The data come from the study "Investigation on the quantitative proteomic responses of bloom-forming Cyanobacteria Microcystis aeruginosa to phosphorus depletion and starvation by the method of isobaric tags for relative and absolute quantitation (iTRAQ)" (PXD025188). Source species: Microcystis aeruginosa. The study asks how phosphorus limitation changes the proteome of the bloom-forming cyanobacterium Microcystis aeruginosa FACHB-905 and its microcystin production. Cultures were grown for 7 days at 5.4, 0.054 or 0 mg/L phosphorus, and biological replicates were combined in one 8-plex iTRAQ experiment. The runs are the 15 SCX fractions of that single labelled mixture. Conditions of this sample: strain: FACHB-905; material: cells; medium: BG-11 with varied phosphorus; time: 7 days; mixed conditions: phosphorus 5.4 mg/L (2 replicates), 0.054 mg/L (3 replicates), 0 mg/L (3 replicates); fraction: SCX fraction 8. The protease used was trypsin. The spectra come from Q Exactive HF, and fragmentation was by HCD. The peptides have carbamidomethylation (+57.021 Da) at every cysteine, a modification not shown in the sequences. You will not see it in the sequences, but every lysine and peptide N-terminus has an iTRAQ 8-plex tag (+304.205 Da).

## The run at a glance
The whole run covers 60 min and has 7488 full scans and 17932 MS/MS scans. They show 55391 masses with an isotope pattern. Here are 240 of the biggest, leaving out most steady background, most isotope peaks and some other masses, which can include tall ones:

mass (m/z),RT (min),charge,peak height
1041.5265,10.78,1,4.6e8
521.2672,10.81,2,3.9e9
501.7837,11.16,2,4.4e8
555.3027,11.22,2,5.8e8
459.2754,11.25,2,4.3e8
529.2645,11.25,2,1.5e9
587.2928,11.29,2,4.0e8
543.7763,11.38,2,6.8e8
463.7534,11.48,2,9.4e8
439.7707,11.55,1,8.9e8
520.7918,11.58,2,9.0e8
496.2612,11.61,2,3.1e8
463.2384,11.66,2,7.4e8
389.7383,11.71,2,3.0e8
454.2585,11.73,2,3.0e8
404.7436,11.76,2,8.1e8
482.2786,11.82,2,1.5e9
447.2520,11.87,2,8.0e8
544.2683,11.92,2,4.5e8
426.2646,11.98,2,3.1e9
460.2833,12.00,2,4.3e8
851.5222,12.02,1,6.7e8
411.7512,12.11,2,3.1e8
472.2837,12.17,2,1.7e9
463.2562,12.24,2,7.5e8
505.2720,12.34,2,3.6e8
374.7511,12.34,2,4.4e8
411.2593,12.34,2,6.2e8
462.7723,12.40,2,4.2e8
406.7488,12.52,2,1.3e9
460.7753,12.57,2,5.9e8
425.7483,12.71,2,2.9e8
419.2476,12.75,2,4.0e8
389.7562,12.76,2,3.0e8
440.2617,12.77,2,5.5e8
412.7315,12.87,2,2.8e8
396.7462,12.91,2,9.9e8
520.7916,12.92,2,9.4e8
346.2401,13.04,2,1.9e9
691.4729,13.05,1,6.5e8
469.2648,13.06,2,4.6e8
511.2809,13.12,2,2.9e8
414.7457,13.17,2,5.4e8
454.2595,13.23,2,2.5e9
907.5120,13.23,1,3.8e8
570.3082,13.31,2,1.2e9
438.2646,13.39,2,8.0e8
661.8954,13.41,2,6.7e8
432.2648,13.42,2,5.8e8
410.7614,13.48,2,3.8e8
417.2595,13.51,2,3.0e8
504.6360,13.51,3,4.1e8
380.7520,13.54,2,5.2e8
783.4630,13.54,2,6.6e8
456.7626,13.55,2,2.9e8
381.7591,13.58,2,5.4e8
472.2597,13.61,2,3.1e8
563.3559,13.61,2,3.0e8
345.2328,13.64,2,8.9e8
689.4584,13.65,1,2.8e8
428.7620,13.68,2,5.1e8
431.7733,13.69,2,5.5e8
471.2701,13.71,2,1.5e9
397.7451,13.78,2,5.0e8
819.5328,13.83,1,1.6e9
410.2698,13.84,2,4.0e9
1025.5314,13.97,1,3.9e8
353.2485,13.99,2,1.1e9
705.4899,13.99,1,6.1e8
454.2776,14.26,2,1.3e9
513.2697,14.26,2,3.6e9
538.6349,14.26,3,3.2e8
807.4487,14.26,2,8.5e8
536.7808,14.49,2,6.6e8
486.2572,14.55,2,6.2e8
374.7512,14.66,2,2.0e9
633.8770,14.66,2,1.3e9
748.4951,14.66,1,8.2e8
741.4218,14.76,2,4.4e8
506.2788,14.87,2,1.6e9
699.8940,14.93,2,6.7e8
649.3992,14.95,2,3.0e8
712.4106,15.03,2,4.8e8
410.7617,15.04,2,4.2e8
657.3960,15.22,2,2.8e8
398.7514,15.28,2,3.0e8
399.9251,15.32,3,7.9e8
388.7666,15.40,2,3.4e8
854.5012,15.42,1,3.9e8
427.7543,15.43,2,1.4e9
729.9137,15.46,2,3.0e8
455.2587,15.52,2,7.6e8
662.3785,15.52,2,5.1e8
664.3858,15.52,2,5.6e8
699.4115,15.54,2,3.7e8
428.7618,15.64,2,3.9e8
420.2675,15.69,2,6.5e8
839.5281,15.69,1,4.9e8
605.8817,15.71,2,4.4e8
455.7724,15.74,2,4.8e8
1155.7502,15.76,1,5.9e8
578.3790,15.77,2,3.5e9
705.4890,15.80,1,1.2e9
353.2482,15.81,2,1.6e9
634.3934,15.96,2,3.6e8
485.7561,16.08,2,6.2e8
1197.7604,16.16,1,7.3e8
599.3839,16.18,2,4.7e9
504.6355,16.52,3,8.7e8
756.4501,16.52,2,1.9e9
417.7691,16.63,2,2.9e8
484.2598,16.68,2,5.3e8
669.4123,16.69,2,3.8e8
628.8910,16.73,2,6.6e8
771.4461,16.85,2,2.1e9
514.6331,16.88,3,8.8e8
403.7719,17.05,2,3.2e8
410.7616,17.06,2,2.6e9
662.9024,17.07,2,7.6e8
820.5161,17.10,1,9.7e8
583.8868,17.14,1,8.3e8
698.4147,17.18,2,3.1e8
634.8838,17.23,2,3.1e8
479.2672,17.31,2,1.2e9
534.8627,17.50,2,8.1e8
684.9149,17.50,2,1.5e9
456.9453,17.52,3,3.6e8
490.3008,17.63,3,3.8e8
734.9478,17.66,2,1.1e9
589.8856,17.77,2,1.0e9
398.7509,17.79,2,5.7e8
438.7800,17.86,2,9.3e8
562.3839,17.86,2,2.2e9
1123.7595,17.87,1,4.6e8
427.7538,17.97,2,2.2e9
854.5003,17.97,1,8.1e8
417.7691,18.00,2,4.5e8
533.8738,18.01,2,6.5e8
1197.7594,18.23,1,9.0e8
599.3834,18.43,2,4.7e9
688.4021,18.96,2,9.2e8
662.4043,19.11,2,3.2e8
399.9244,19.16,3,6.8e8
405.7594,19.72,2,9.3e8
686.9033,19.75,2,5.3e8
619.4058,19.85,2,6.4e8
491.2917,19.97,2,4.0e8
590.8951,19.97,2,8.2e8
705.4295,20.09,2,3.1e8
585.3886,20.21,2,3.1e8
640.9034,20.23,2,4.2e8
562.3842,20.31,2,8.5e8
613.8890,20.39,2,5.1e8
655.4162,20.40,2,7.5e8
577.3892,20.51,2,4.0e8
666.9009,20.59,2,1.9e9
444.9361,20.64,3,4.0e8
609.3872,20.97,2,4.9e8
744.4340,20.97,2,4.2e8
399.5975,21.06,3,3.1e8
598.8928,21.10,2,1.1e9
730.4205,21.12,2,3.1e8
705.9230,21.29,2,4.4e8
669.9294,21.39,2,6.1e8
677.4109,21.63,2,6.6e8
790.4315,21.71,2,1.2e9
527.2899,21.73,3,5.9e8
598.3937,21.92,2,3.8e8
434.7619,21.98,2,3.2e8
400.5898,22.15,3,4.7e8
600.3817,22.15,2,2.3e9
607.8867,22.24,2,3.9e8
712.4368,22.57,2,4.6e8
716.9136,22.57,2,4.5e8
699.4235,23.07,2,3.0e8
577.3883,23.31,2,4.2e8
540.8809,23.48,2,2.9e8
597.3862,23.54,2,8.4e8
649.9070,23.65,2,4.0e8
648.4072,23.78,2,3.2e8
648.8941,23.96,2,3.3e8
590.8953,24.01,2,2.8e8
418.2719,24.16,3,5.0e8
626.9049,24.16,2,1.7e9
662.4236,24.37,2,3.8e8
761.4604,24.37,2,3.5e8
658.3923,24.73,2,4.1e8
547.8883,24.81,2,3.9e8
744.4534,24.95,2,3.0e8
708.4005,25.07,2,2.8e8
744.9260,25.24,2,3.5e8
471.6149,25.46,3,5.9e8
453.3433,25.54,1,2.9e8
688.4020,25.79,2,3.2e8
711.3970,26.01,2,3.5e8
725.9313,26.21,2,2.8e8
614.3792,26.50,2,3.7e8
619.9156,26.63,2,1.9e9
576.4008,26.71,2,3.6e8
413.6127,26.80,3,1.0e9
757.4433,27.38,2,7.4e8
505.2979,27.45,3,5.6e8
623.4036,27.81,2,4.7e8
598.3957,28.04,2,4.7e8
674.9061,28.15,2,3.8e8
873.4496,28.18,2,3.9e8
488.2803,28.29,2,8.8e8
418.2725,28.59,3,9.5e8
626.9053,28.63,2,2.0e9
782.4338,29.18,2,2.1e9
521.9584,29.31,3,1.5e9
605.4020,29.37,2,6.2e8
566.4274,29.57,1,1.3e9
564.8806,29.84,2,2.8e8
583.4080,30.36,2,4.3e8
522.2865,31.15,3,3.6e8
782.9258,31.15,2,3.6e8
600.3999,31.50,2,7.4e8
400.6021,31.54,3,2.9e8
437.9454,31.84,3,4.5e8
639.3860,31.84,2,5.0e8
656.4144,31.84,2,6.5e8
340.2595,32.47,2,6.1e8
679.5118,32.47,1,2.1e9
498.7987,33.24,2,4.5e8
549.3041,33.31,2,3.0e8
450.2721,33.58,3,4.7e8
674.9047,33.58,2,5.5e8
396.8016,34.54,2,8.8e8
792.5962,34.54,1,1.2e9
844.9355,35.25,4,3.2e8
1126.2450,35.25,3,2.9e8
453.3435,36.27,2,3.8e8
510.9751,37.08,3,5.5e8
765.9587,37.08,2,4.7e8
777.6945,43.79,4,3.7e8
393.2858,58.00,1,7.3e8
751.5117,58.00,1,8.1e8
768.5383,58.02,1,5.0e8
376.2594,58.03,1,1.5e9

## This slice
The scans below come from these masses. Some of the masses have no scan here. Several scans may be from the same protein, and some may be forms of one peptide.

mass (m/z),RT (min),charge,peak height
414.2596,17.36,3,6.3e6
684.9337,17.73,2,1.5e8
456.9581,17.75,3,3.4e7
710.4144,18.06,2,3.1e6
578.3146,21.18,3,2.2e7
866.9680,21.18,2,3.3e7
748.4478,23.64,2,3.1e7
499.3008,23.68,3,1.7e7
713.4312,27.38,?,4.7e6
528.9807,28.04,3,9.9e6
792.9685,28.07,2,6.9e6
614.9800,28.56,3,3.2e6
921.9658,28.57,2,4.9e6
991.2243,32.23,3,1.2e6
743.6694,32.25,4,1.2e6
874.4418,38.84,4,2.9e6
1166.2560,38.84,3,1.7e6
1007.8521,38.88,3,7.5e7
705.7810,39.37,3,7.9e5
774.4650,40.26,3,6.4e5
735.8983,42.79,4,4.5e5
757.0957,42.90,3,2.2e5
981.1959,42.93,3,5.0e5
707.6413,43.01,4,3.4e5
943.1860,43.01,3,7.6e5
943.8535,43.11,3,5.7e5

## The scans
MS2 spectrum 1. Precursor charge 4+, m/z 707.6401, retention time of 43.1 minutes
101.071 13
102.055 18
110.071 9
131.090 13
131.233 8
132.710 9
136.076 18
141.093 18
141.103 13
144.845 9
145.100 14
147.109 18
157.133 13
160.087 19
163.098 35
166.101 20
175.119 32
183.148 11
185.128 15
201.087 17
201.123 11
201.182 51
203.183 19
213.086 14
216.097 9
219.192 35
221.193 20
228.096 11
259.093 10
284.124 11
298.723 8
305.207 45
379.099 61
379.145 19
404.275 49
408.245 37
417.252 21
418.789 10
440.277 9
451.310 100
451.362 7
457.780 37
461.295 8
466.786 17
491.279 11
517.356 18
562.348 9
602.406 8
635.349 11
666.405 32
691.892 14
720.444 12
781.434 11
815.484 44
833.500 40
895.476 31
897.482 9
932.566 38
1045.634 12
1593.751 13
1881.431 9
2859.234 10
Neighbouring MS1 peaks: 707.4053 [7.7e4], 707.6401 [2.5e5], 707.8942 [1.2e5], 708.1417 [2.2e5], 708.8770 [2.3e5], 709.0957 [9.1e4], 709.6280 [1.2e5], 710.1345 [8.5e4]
ID: VLTNTVLAEVSSATELNDSQK
Certainty: 0.90
Source protein: ATP synthase subunit delta (atpH, B0JWV0)
Interpreted peaks: immonium Q at 101.071, immonium E at 102.055, b1 at 404.275, y1 at 451.310, b2 at 517.356, y2-NH3 at 562.348, y3 at 666.405, y4 at 781.434, b5-H2O at 815.484, b5 at 833.500, y5 at 895.476, b6 at 932.566, b7 at 1045.634

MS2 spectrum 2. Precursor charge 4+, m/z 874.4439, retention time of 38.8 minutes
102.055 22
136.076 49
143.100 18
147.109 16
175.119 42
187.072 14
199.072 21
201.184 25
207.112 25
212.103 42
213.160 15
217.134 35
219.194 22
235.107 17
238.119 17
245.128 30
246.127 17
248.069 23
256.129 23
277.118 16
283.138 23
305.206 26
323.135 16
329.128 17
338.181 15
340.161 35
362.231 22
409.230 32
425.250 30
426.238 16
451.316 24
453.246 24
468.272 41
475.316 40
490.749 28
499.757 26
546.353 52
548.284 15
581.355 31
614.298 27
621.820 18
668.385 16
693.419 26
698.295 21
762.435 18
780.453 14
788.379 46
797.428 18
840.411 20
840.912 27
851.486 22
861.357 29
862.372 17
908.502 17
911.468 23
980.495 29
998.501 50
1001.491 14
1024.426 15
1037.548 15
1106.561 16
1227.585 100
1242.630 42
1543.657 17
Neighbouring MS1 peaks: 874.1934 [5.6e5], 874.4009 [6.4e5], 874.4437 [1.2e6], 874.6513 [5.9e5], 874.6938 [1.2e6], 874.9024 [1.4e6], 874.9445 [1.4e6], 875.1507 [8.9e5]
ID: YLSENSPFIVSCIPNAGLPENVGGQAHYR via the M+1 peak
Certainty: 0.90
Source protein: Methionine synthase (metH, B0JFV5)
Interpreted peaks: immonium E at 102.055, immonium Y at 136.076, y1 at 175.119, int. PNA at 283.138, y2 at 338.181, int. PNAG at 340.161, int. PNAGL at 453.246, b1 at 468.272, b2 at 581.355, y11++ at 614.298, b3 at 668.385, y7 at 788.379, b4 at 797.428, y16++ at 840.411, y16++ M+1 at 840.912, b5 at 911.468, b6-H2O at 980.495, b6 at 998.501, y9 at 1001.491, y11 at 1227.585, b8 at 1242.630

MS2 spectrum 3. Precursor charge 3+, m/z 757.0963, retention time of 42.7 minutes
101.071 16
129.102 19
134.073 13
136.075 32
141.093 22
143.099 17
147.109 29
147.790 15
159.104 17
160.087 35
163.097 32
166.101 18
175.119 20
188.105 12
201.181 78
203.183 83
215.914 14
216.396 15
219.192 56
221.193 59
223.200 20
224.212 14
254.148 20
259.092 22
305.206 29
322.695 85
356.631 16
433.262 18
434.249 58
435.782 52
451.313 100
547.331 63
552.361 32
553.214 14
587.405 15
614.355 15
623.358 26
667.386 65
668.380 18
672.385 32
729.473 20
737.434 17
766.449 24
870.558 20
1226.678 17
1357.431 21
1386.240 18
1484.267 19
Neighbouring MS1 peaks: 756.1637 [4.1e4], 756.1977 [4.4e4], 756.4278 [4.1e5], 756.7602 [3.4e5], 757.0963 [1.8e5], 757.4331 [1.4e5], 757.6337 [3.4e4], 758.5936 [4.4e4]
ID: EIPIIASAMDGVVDTK via the M+2 peak
Certainty: 0.99
Source protein: Inosine-5'-monophosphate dehydrogenase (MAE_54850, B0JGP1)
Interpreted peaks: whole tag at 305.206, y5++ at 433.262, b1 at 434.249, y1 at 451.313, b2 at 547.331, y2 at 552.361, y3 at 667.386, y4 at 766.449, b5 at 870.558

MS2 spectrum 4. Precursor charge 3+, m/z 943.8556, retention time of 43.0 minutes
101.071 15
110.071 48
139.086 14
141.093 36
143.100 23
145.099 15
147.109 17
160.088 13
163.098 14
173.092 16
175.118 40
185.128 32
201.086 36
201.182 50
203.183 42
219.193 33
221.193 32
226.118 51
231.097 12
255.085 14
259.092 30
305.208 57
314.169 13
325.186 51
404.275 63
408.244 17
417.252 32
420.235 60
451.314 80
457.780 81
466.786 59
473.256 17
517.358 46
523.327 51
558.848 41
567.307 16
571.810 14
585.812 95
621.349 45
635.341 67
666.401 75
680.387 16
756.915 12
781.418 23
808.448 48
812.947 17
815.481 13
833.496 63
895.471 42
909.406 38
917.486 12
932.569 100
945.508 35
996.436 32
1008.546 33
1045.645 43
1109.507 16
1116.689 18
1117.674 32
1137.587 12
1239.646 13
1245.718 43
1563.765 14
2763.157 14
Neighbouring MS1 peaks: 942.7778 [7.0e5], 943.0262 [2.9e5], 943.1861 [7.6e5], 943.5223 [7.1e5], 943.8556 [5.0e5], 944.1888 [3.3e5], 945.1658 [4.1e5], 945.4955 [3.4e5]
ID: VLTNTVLAEVSSATELNDSQK via the M+2 peak
Certainty: 0.99
Source protein: ATP synthase subunit delta (atpH, B0JWV0)
Interpreted peaks: immonium Q at 101.071, whole tag at 305.208, int. LAE at 314.169, y3-NH3++ at 325.186, b1 at 404.275, y1 at 451.314, b2 at 517.358, y3 at 666.401, y4 at 781.418, b5-H2O at 815.481, b5 at 833.496, y5 at 895.471, b6 at 932.569, y6 at 1008.546, b7 at 1045.645, b8 at 1116.689, y7 at 1137.587, b9 at 1245.718

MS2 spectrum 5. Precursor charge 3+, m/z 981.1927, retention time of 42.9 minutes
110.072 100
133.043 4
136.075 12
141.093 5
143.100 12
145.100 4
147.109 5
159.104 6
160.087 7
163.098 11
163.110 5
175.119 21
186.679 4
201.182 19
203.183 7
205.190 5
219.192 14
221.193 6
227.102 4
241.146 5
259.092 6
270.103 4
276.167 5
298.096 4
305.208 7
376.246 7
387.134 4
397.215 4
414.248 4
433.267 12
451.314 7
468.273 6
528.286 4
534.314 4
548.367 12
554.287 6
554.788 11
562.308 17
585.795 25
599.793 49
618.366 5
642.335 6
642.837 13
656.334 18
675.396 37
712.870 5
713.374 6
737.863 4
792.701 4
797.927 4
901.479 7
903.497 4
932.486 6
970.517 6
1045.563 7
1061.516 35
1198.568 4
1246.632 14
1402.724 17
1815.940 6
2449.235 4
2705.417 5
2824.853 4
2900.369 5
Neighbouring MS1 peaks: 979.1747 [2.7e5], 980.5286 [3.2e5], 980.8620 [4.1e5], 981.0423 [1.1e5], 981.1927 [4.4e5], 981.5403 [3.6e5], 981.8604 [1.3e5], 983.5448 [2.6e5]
ID: QELPECHILLGVSNISFGLNPAAR via the M+2 peak
Certainty: 0.99
Source protein: Methionine synthase (metH, B0JFV5)
Interpreted peaks: immonium H at 110.072, immonium C(cam) at 133.043, y1 at 175.119, int. PE at 227.102, int. CH at 298.096, whole tag at 305.208, y4-NH3 at 397.215, y4 at 414.248, b1 at 433.267, y5 at 528.286, a2 at 534.314, b2 at 562.308, b7++ at 599.793, b8++ at 656.334, b3 at 675.396, b9++ at 712.870, b9++ M+1 at 713.374, b11++ at 797.927, b5 at 901.479, y9 at 932.486, y10 at 1045.563, b6 at 1061.516, b7 at 1198.568, y12 at 1246.632, y14 at 1402.724

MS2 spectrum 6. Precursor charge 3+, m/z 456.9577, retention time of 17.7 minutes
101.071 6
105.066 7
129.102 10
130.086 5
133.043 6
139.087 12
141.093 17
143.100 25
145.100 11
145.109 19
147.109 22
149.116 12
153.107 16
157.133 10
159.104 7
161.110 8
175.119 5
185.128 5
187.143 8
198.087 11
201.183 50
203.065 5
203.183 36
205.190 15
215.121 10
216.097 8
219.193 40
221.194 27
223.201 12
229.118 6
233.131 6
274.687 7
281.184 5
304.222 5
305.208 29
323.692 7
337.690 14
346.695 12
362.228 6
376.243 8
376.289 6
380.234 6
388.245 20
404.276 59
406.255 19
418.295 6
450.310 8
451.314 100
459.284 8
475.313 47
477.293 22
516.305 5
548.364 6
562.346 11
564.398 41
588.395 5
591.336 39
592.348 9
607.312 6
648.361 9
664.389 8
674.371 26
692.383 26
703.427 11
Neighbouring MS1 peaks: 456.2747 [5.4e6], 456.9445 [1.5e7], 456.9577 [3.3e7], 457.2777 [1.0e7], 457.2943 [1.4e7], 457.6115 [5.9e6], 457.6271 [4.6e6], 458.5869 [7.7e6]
ID: TANTIIK
Certainty: 0.99
Source protein: ABC-type urea transport system substrate-binding protein (MAE_06220, B0JPD3)
Interpreted peaks: whole tag at 305.208, b1 at 406.255, y1 at 451.314, b2-H2O at 459.284, b2 at 477.293, y2 at 564.398, b3 at 591.336, a4 at 664.389, b4-H2O at 674.371, b4 at 692.383

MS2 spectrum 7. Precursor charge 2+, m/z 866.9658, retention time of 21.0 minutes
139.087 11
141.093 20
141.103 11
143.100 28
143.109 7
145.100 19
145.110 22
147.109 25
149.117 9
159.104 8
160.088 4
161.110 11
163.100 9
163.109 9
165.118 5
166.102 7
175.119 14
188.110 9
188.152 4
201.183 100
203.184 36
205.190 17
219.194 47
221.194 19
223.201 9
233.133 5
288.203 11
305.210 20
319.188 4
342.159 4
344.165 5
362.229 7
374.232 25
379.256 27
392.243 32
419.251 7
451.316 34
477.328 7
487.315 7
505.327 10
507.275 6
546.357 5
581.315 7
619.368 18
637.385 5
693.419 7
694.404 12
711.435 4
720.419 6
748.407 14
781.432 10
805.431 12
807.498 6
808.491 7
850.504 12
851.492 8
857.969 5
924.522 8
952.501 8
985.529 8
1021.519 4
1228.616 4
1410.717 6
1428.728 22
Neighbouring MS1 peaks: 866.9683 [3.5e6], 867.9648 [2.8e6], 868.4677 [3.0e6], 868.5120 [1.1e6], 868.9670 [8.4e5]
ID: SLNEGFSGGEK
Certainty: 0.99
Source protein: ABC-transporter ATP-binding protein (MAE_23080, B0JGC5)
Interpreted peaks: whole tag at 305.210, b1 at 392.243, y1 at 451.316, a2 at 477.328, b2-H2O at 487.315, b2 at 505.327, b3 at 619.368, y3 at 637.385, y4 at 694.404, a4 at 720.419, b4 at 748.407, y5 at 781.432, b5 at 805.431, p-H2O++ at 857.969, b6 at 952.501, y7 at 985.529, b7-H2O at 1021.519, y9 at 1228.616

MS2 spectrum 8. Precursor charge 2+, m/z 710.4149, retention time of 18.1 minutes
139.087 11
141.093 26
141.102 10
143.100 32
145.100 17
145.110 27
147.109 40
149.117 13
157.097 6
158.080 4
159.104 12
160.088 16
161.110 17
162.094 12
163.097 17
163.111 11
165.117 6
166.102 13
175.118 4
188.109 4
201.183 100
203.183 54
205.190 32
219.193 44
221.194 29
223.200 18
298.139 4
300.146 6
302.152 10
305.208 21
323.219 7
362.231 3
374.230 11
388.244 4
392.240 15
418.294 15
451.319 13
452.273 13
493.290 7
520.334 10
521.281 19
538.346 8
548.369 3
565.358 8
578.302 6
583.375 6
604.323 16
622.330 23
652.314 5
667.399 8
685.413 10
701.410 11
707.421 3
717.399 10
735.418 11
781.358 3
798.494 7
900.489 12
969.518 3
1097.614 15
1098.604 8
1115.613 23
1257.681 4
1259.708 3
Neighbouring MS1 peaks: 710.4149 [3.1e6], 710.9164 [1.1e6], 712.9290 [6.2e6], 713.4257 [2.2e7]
ID: SETIFSK
Certainty: 0.90
Source protein: Protein kinase C inhibitor (MAE_17430, B0JW85)
Interpreted peaks: whole tag at 305.208, b1 at 392.240, y1 at 451.319, a2 at 493.290, y2-H2O at 520.334, b2 at 521.281, y2 at 538.346, b3-H2O at 604.323, b3 at 622.330, y3-H2O at 667.399, y3 at 685.413, p-H2O++ at 701.410, a4 at 707.421, b4-H2O at 717.399, b4 at 735.418, y4 at 798.494, b6 at 969.518

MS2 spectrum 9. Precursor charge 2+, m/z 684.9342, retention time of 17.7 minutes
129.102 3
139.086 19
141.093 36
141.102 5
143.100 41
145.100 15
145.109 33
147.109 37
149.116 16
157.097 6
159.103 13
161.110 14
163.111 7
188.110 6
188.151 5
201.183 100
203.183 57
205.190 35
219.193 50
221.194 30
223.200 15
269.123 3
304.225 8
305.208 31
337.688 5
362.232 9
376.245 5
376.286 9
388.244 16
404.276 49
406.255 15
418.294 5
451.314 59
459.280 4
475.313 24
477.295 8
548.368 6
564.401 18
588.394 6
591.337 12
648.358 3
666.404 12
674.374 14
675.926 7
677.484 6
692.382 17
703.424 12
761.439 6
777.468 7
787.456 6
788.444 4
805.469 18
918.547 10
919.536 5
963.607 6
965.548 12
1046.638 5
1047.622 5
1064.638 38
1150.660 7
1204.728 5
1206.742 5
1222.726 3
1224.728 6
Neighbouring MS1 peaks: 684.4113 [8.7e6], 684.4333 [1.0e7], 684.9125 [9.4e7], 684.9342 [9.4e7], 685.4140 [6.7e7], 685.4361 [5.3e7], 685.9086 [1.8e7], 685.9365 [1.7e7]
The same neutral mass as scan 6, in a different charge state and at about the same time. Shared peaks include scan 6's b1, b2, b3, b4, y1 and y2.
ID: TANTIIK
Certainty: 0.99
Source protein: ABC-type urea transport system substrate-binding protein (MAE_06220, B0JPD3)
Interpreted peaks: b1 at 406.255, y1 at 451.314, b2-H2O at 459.280, b2 at 477.295, y2 at 564.401, b3 at 591.337, b4-H2O at 674.374, p-H2O++ at 675.926, y3 at 677.484, b4 at 692.382, a5 at 777.468, b5-H2O at 787.456, b5-NH3 at 788.444, b5 at 805.469, b6 at 918.547, y6 at 963.607

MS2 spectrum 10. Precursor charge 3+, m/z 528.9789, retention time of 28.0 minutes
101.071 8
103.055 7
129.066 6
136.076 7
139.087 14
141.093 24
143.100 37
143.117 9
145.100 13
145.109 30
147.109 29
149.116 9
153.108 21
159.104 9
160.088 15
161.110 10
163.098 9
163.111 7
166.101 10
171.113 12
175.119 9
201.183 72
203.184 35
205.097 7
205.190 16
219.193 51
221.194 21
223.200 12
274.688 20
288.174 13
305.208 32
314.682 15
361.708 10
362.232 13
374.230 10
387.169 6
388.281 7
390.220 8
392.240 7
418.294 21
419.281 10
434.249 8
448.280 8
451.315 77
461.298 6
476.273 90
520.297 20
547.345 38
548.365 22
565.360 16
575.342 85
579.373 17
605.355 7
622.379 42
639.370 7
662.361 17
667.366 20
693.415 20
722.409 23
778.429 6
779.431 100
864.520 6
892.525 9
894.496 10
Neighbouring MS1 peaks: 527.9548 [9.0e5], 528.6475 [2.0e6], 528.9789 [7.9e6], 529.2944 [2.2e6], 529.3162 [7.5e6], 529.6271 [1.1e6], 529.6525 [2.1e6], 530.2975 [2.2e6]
ID: GNVFGLAGNK
Certainty: 0.99
Source protein: Phosphatase (MAE_30190, B0JKQ2)
Interpreted peaks: whole tag at 305.208, b1 at 362.232, a2 at 448.280, y1 at 451.315, b2 at 476.273, a3 at 547.345, y2 at 565.360, b3 at 575.342, y3-NH3 at 605.355, y3 at 622.379, y4 at 693.415, b4 at 722.409, b5 at 779.431

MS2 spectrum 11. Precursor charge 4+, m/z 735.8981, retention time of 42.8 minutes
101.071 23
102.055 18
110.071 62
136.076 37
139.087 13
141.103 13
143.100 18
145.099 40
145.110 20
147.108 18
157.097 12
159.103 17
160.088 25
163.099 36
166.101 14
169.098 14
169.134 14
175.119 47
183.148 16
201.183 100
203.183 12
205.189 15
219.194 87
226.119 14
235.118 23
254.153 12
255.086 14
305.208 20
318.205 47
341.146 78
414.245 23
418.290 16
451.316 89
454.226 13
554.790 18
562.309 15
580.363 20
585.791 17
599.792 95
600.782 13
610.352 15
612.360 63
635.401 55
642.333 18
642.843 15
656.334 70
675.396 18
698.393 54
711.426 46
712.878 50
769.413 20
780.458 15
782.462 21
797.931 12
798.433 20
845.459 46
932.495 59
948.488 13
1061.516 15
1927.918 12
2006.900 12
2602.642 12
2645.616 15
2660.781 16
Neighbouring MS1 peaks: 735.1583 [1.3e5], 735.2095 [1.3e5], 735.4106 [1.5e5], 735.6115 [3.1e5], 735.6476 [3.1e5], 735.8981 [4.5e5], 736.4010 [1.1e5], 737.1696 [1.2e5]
ID: QELPECHILLGVSNISFGLNPAAR via the M+1 peak
Certainty: 0.85
Other candidates: QELPECHILLGVSN[+0.9840]ISFGLNPAAR (0.10)
The extra dalton could be deamidation or an isotope peak.
Source protein: Methionine synthase (metH, B0JFV5)
Interpreted peaks, assuming the first: immonium Q at 101.071, immonium E at 102.055, immonium H at 110.071, y3++ at 159.103, y1 at 175.119, y4 at 414.245, b2 at 562.309, b7++ at 599.792, b8++ at 656.334, b3 at 675.396, y7 at 698.393, b9++ at 712.878, b10++ at 769.413, b11++ at 797.931, b11++ M+1 at 798.433, y8 at 845.459, y9 at 932.495, b6 at 1061.516

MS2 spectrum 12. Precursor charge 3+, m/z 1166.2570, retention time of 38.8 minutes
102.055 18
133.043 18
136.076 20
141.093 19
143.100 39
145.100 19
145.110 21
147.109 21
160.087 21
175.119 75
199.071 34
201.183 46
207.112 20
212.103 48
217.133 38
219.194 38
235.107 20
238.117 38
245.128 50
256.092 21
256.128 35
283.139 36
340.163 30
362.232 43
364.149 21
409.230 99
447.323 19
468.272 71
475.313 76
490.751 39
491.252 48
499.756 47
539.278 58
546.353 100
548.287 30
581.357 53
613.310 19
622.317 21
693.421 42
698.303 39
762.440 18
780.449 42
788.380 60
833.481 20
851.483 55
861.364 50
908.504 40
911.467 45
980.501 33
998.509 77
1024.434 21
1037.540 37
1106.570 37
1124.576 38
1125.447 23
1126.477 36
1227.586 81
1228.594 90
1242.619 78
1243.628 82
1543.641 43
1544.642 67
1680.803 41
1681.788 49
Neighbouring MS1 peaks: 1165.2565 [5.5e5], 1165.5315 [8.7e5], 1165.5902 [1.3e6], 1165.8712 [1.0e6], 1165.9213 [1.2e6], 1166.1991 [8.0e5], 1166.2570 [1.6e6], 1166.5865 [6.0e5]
ID: YLSENSPFIVSCIPNAGLPENVGGQAHYR via the M+3 peak
Certainty: 0.55
Other candidates: YLSENSPFIVSCIPN[+0.9840]AGLPENVGGQAHYR via the M+2 peak (0.35)
The extra dalton could be deamidation or an isotope peak.
Source protein: Methionine synthase (metH, B0JFV5)
Interpreted peaks, assuming the first: immonium E at 102.055, immonium C(cam) at 133.043, immonium Y at 136.076, y1 at 175.119, int. PNA at 283.139, int. PNAG at 340.163, b1 at 468.272, b2 at 581.357, y7 at 788.380, b5 at 911.467, b6-H2O at 980.501, b6 at 998.509, y11 at 1227.586, y11 M+1 at 1228.594, b8 at 1242.619, b8 M+1 at 1243.628

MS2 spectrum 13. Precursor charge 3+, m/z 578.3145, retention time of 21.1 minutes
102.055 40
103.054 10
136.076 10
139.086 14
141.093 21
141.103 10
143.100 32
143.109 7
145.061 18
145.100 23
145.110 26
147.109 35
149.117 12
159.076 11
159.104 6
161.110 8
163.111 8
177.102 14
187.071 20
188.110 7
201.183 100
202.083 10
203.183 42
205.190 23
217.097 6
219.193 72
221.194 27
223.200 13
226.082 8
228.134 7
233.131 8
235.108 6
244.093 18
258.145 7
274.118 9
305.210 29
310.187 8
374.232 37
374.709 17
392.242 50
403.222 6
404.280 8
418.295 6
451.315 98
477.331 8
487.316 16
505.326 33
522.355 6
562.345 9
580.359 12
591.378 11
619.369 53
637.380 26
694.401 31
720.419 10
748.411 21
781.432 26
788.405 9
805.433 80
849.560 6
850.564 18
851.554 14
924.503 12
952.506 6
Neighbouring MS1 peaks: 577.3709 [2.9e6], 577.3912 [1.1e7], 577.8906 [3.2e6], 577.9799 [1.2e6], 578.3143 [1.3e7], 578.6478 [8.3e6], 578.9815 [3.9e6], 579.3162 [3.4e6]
The same neutral mass as scan 7, in a different charge state and at about the same time. The peaks in common include that scan's b3, b4, b5, b6, y1, y3, y4 and y5.
ID: SLNEGFSGGEK
Certainty: 0.99
Source protein: ABC-transporter ATP-binding protein (MAE_23080, B0JGC5)
Interpreted peaks: immonium E at 102.055, int. SGG at 202.083, int. GGE-H2O at 226.082, int. GGE at 244.093, whole tag at 305.210, y3-H2O++ at 310.187, b1 at 392.242, y1 at 451.315, a2 at 477.331, b2-H2O at 487.316, b2 at 505.326, y2-H2O at 562.345, y2 at 580.359, a3 at 591.378, b3 at 619.369, y3 at 637.380, y4 at 694.401, a4 at 720.419, b4 at 748.411, y5 at 781.432, b5-NH3 at 788.405, b5 at 805.433, a6 at 924.503, b6 at 952.506

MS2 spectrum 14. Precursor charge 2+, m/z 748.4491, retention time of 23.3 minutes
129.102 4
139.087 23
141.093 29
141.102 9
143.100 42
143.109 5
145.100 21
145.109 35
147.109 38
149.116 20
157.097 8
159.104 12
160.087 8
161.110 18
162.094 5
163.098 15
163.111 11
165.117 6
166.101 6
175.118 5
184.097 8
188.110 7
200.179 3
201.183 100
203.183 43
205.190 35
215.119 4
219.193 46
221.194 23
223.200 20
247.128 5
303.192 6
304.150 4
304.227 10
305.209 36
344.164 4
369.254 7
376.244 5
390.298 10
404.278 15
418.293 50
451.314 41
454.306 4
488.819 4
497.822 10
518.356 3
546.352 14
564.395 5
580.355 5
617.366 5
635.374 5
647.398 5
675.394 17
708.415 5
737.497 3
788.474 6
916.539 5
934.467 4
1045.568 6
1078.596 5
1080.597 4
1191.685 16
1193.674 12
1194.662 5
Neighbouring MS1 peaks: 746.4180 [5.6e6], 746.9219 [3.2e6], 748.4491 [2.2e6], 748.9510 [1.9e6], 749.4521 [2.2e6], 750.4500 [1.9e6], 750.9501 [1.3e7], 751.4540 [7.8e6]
ID: IQEIQEK
Certainty: 0.98
Source protein: Inosine-5'-monophosphate dehydrogenase (MAE_54850, B0JGP1)
Interpreted peaks: whole tag at 305.209, a1 at 390.298, b1 at 418.293, y1 at 451.314, a2 at 518.356, b2 at 546.352, y2 at 580.355, a3 at 647.398, b3 at 675.394, y3 at 708.415, b4 at 788.474, b5 at 916.539, b6 at 1045.568, y6 at 1078.596

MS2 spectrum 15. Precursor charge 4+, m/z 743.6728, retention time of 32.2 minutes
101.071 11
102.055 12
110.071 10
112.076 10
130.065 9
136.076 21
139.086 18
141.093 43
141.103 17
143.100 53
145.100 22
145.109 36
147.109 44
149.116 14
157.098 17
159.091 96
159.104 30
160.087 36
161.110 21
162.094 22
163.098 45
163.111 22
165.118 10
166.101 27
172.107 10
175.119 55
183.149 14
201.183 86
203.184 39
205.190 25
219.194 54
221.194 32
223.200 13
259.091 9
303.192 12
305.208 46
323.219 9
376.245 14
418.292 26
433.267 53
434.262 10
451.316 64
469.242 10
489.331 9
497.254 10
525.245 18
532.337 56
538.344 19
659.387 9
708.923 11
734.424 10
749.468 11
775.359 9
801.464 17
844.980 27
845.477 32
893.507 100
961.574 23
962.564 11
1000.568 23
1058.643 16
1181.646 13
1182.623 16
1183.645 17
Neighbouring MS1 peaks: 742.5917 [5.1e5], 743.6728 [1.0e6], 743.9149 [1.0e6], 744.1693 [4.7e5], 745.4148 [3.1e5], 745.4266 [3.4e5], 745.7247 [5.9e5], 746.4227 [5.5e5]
ID: QVPLGSNWPSGQVNQPPRPAVVAIR
Certainty: 0.90
Source protein: Phosphatase (MAE_30190, B0JKQ2)
Interpreted peaks: immonium Q at 101.071, immonium W at 159.091, y1 at 175.119, b1 at 433.267, int. PLGSN at 469.242, b2 at 532.337, y10++ at 538.344, y12++ at 659.387, y13++ at 708.923, y15++ at 801.464, y16++ at 844.980, y16++ M+1 at 845.477, y17++ at 893.507, b7 at 1000.568, y10-NH3 at 1058.643

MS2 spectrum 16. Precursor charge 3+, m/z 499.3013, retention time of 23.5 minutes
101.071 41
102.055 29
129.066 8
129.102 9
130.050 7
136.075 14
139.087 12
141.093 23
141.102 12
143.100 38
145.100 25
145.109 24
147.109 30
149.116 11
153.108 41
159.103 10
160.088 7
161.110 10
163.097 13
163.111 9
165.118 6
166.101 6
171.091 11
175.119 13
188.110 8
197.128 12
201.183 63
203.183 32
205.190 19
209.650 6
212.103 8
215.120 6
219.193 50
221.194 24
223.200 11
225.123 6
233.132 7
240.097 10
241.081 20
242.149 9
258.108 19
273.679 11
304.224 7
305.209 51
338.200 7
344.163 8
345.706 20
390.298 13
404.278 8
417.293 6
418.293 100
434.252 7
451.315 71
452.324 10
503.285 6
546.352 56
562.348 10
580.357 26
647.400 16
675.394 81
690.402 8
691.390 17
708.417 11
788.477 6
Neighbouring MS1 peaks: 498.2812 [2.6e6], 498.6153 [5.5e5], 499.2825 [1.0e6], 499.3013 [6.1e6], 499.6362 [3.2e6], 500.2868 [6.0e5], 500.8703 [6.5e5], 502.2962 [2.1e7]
The same neutral mass as scan 14, at another charge and at about the same time. Shared peaks include scan 14's b1, b2, b3, b4, y1, y2 and y3.
ID: IQEIQEK
Certainty: 0.99
Source protein: Inosine-5'-monophosphate dehydrogenase (MAE_54850, B0JGP1)
Interpreted peaks: immonium Q at 101.071, immonium E at 102.055, whole tag at 305.209, y3-H2O++ at 345.706, a1 at 390.298, b1 at 418.293, y1 at 451.315, b2 at 546.352, y2-H2O at 562.348, y2 at 580.357, a3 at 647.400, b3 at 675.394, y3-H2O at 690.402, y3-NH3 at 691.390, y3 at 708.417, b4 at 788.477

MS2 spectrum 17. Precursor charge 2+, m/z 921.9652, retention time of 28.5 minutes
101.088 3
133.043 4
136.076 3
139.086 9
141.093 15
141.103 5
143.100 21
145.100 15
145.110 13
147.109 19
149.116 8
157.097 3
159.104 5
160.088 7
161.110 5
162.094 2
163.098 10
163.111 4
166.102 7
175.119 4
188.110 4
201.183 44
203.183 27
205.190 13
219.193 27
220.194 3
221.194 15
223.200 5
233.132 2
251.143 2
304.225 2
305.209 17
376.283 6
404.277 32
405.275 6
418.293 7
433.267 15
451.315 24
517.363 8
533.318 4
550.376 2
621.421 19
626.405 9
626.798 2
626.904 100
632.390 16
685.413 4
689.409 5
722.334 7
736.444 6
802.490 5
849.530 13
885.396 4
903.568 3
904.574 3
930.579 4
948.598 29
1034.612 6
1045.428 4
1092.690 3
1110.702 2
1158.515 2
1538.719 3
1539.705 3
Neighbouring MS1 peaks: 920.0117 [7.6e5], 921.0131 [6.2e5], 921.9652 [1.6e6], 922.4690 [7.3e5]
ID: QCEYCLSFK
Certainty: 0.90
Source protein: S-(hydroxymethyl)glutathione dehydrogenase (MAE_21280, B0JFU5)
Interpreted peaks: immonium C(cam) at 133.043, immonium Y at 136.076, whole tag at 305.209, a1 at 405.275, b1 at 433.267, y1 at 451.315, y3 at 685.413, b3 at 722.334, b4 at 885.396, b5 at 1045.428, b6 at 1158.515

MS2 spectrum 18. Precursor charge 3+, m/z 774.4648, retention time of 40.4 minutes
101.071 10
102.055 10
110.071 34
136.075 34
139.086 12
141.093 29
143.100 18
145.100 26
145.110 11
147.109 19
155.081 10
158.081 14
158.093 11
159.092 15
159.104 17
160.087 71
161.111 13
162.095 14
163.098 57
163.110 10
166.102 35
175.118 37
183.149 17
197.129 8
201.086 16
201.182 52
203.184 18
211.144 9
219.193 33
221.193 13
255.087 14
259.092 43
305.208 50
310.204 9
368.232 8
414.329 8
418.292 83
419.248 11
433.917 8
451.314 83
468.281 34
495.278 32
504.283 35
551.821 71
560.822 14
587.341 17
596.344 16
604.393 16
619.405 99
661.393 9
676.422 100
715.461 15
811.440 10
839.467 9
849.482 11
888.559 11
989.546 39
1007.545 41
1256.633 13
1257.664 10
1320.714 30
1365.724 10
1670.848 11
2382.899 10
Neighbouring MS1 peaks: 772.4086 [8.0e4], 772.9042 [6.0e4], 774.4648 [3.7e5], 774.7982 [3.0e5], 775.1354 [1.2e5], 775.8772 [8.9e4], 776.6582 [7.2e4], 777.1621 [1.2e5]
ID: ISVGSTGTIAEILVGPAK
Certainty: 0.90
Source protein: Inosine-5'-monophosphate dehydrogenase (MAE_54850, B0JGP1)
Interpreted peaks: immonium E at 102.055, whole tag at 305.208, y3++ at 310.204, b1 at 418.292, y1 at 451.314, b3 at 604.393, y3 at 619.405, y4 at 676.422, b6 at 849.482, b8-H2O at 989.546, b11 at 1320.714

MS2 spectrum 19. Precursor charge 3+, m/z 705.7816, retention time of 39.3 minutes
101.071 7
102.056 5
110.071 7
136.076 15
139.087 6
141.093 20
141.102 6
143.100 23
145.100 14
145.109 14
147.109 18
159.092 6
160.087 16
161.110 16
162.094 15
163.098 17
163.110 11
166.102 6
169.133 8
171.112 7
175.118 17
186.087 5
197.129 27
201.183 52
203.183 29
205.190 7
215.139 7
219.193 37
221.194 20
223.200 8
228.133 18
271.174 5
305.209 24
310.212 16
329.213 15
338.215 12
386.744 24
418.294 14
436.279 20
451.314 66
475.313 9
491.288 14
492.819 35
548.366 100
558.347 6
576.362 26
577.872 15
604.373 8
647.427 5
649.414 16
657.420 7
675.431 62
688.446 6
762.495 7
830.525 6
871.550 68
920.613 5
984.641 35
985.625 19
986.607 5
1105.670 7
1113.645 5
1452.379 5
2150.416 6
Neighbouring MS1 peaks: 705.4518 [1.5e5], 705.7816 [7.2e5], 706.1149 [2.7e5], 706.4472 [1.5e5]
ID: GITVPVILGGAALTPK
Certainty: 0.98
Source protein: Methionine synthase (metH, B0JFV5)
Interpreted peaks: int. GGA at 186.087, int. LGG at 228.133, whole tag at 305.209, int. PVI at 310.212, y1 at 451.314, b2 at 475.313, y2 at 548.366, b3-H2O at 558.347, b3 at 576.362, y3 at 649.414, b4-H2O at 657.420, b4 at 675.431, y4 at 762.495, b6 at 871.550, b7 at 984.641

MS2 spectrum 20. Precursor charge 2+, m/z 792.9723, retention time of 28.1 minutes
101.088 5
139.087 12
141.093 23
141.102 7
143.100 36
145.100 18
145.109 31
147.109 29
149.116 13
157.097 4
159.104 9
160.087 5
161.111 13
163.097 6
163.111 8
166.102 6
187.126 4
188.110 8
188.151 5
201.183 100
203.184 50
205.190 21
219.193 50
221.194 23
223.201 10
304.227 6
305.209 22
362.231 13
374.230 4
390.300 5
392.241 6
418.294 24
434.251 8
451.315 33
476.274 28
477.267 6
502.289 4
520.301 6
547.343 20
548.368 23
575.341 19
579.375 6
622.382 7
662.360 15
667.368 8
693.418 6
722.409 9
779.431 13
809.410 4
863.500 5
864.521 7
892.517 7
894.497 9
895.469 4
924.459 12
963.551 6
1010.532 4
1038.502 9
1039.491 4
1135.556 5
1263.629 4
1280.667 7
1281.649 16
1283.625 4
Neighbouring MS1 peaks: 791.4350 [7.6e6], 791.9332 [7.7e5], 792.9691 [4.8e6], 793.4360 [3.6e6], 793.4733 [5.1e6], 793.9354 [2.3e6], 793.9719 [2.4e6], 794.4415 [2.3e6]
Same neutral mass as scan 10, at another charge and at about the same time. Recurring here: scan 10's b1, b2, b3, b4, b5, y1, y3 and y4.
ID: GNVFGLAGNK
Certainty: 0.90
Source protein: Phosphatase (MAE_30190, B0JKQ2)
Interpreted peaks: whole tag at 305.209, b1 at 362.231, y1 at 451.315, b2 at 476.274, a3 at 547.343, b3 at 575.341, y3 at 622.382, y4 at 693.418, b4 at 722.409, b5 at 779.431, a6 at 864.521, b6 at 892.517, b7 at 963.551

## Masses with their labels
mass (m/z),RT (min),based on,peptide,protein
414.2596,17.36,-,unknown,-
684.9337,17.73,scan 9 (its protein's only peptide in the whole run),TANTIIK,ABC-type urea transport system substrate-binding protein (B0JPD3) (rests on one peptide)
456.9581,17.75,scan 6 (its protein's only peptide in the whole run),TANTIIK,ABC-type urea transport system substrate-binding protein (B0JPD3) (rests on one peptide)
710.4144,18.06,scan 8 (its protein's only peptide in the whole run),SETIFSK,Protein kinase C inhibitor (B0JW85) (rests on one peptide)
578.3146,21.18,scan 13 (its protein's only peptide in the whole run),SLNEGFSGGEK,ABC-transporter ATP-binding protein (B0JGC5) (rests on one peptide)
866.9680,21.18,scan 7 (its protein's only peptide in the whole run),SLNEGFSGGEK,ABC-transporter ATP-binding protein (B0JGC5) (rests on one peptide)
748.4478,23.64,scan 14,IQEIQEK,Inosine-5'-monophosphate dehydrogenase (B0JGP1)
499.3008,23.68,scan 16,IQEIQEK,Inosine-5'-monophosphate dehydrogenase (B0JGP1)
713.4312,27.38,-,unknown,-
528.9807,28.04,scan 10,GNVFGLAGNK,Phosphatase (B0JKQ2)
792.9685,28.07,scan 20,GNVFGLAGNK,Phosphatase (B0JKQ2)
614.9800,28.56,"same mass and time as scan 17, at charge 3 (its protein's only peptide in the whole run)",QCEYCLSFK,S-(hydroxymethyl)glutathione dehydrogenase (B0JFU5) (rests on one peptide)
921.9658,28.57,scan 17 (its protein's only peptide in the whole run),QCEYCLSFK,S-(hydroxymethyl)glutathione dehydrogenase (B0JFU5) (rests on one peptide)
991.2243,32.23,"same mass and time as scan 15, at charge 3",QVPLGSNWPSGQVNQPPRPAVVAIR,Phosphatase (B0JKQ2)
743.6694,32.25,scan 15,QVPLGSNWPSGQVNQPPRPAVVAIR,Phosphatase (B0JKQ2)
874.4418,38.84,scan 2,YLSENSPFIVSCIPNAGLPENVGGQAHYR via the M+1 peak,metH
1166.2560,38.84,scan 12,YLSENSPFIVSCIPNAGLPENVGGQAHYR via the M+3 peak (uncertain),metH
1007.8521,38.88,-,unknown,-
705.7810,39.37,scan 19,GITVPVILGGAALTPK,metH
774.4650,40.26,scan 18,ISVGSTGTIAEILVGPAK,Inosine-5'-monophosphate dehydrogenase (B0JGP1)
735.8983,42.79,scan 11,QELPECHILLGVSNISFGLNPAAR via the M+1 peak,metH
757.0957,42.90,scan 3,EIPIIASAMDGVVDTK via the M+2 peak,Inosine-5'-monophosphate dehydrogenase (B0JGP1)
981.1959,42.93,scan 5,QELPECHILLGVSNISFGLNPAAR via the M+2 peak,metH
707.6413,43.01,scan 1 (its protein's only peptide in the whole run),VLTNTVLAEVSSATELNDSQK,atpH (rests on one peptide)
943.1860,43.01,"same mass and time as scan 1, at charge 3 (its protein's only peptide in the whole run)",VLTNTVLAEVSSATELNDSQK,atpH (rests on one peptide)
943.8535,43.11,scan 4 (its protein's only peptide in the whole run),VLTNTVLAEVSSATELNDSQK via the M+2 peak,atpH (rests on one peptide)

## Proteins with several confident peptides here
- Scans 2, 5, 11, 12 and 19: 3 peptides of Methionine synthase (metH, B0JFV5). These scans cover residues 241-269, 531-554 and 803-818 of its 1187 residues.
- Scans 3, 14, 16 and 18: 3 peptides of Inosine-5'-monophosphate dehydrogenase (MAE_54850, B0JGP1). These scans cover residues 46-61, 123-129 and 315-332 of its 387 residues.
- Scans 10, 15 and 20: 2 peptides of Phosphatase (MAE_30190, B0JKQ2). These scans cover residues 305-314 and 704-728 of its 735 residues.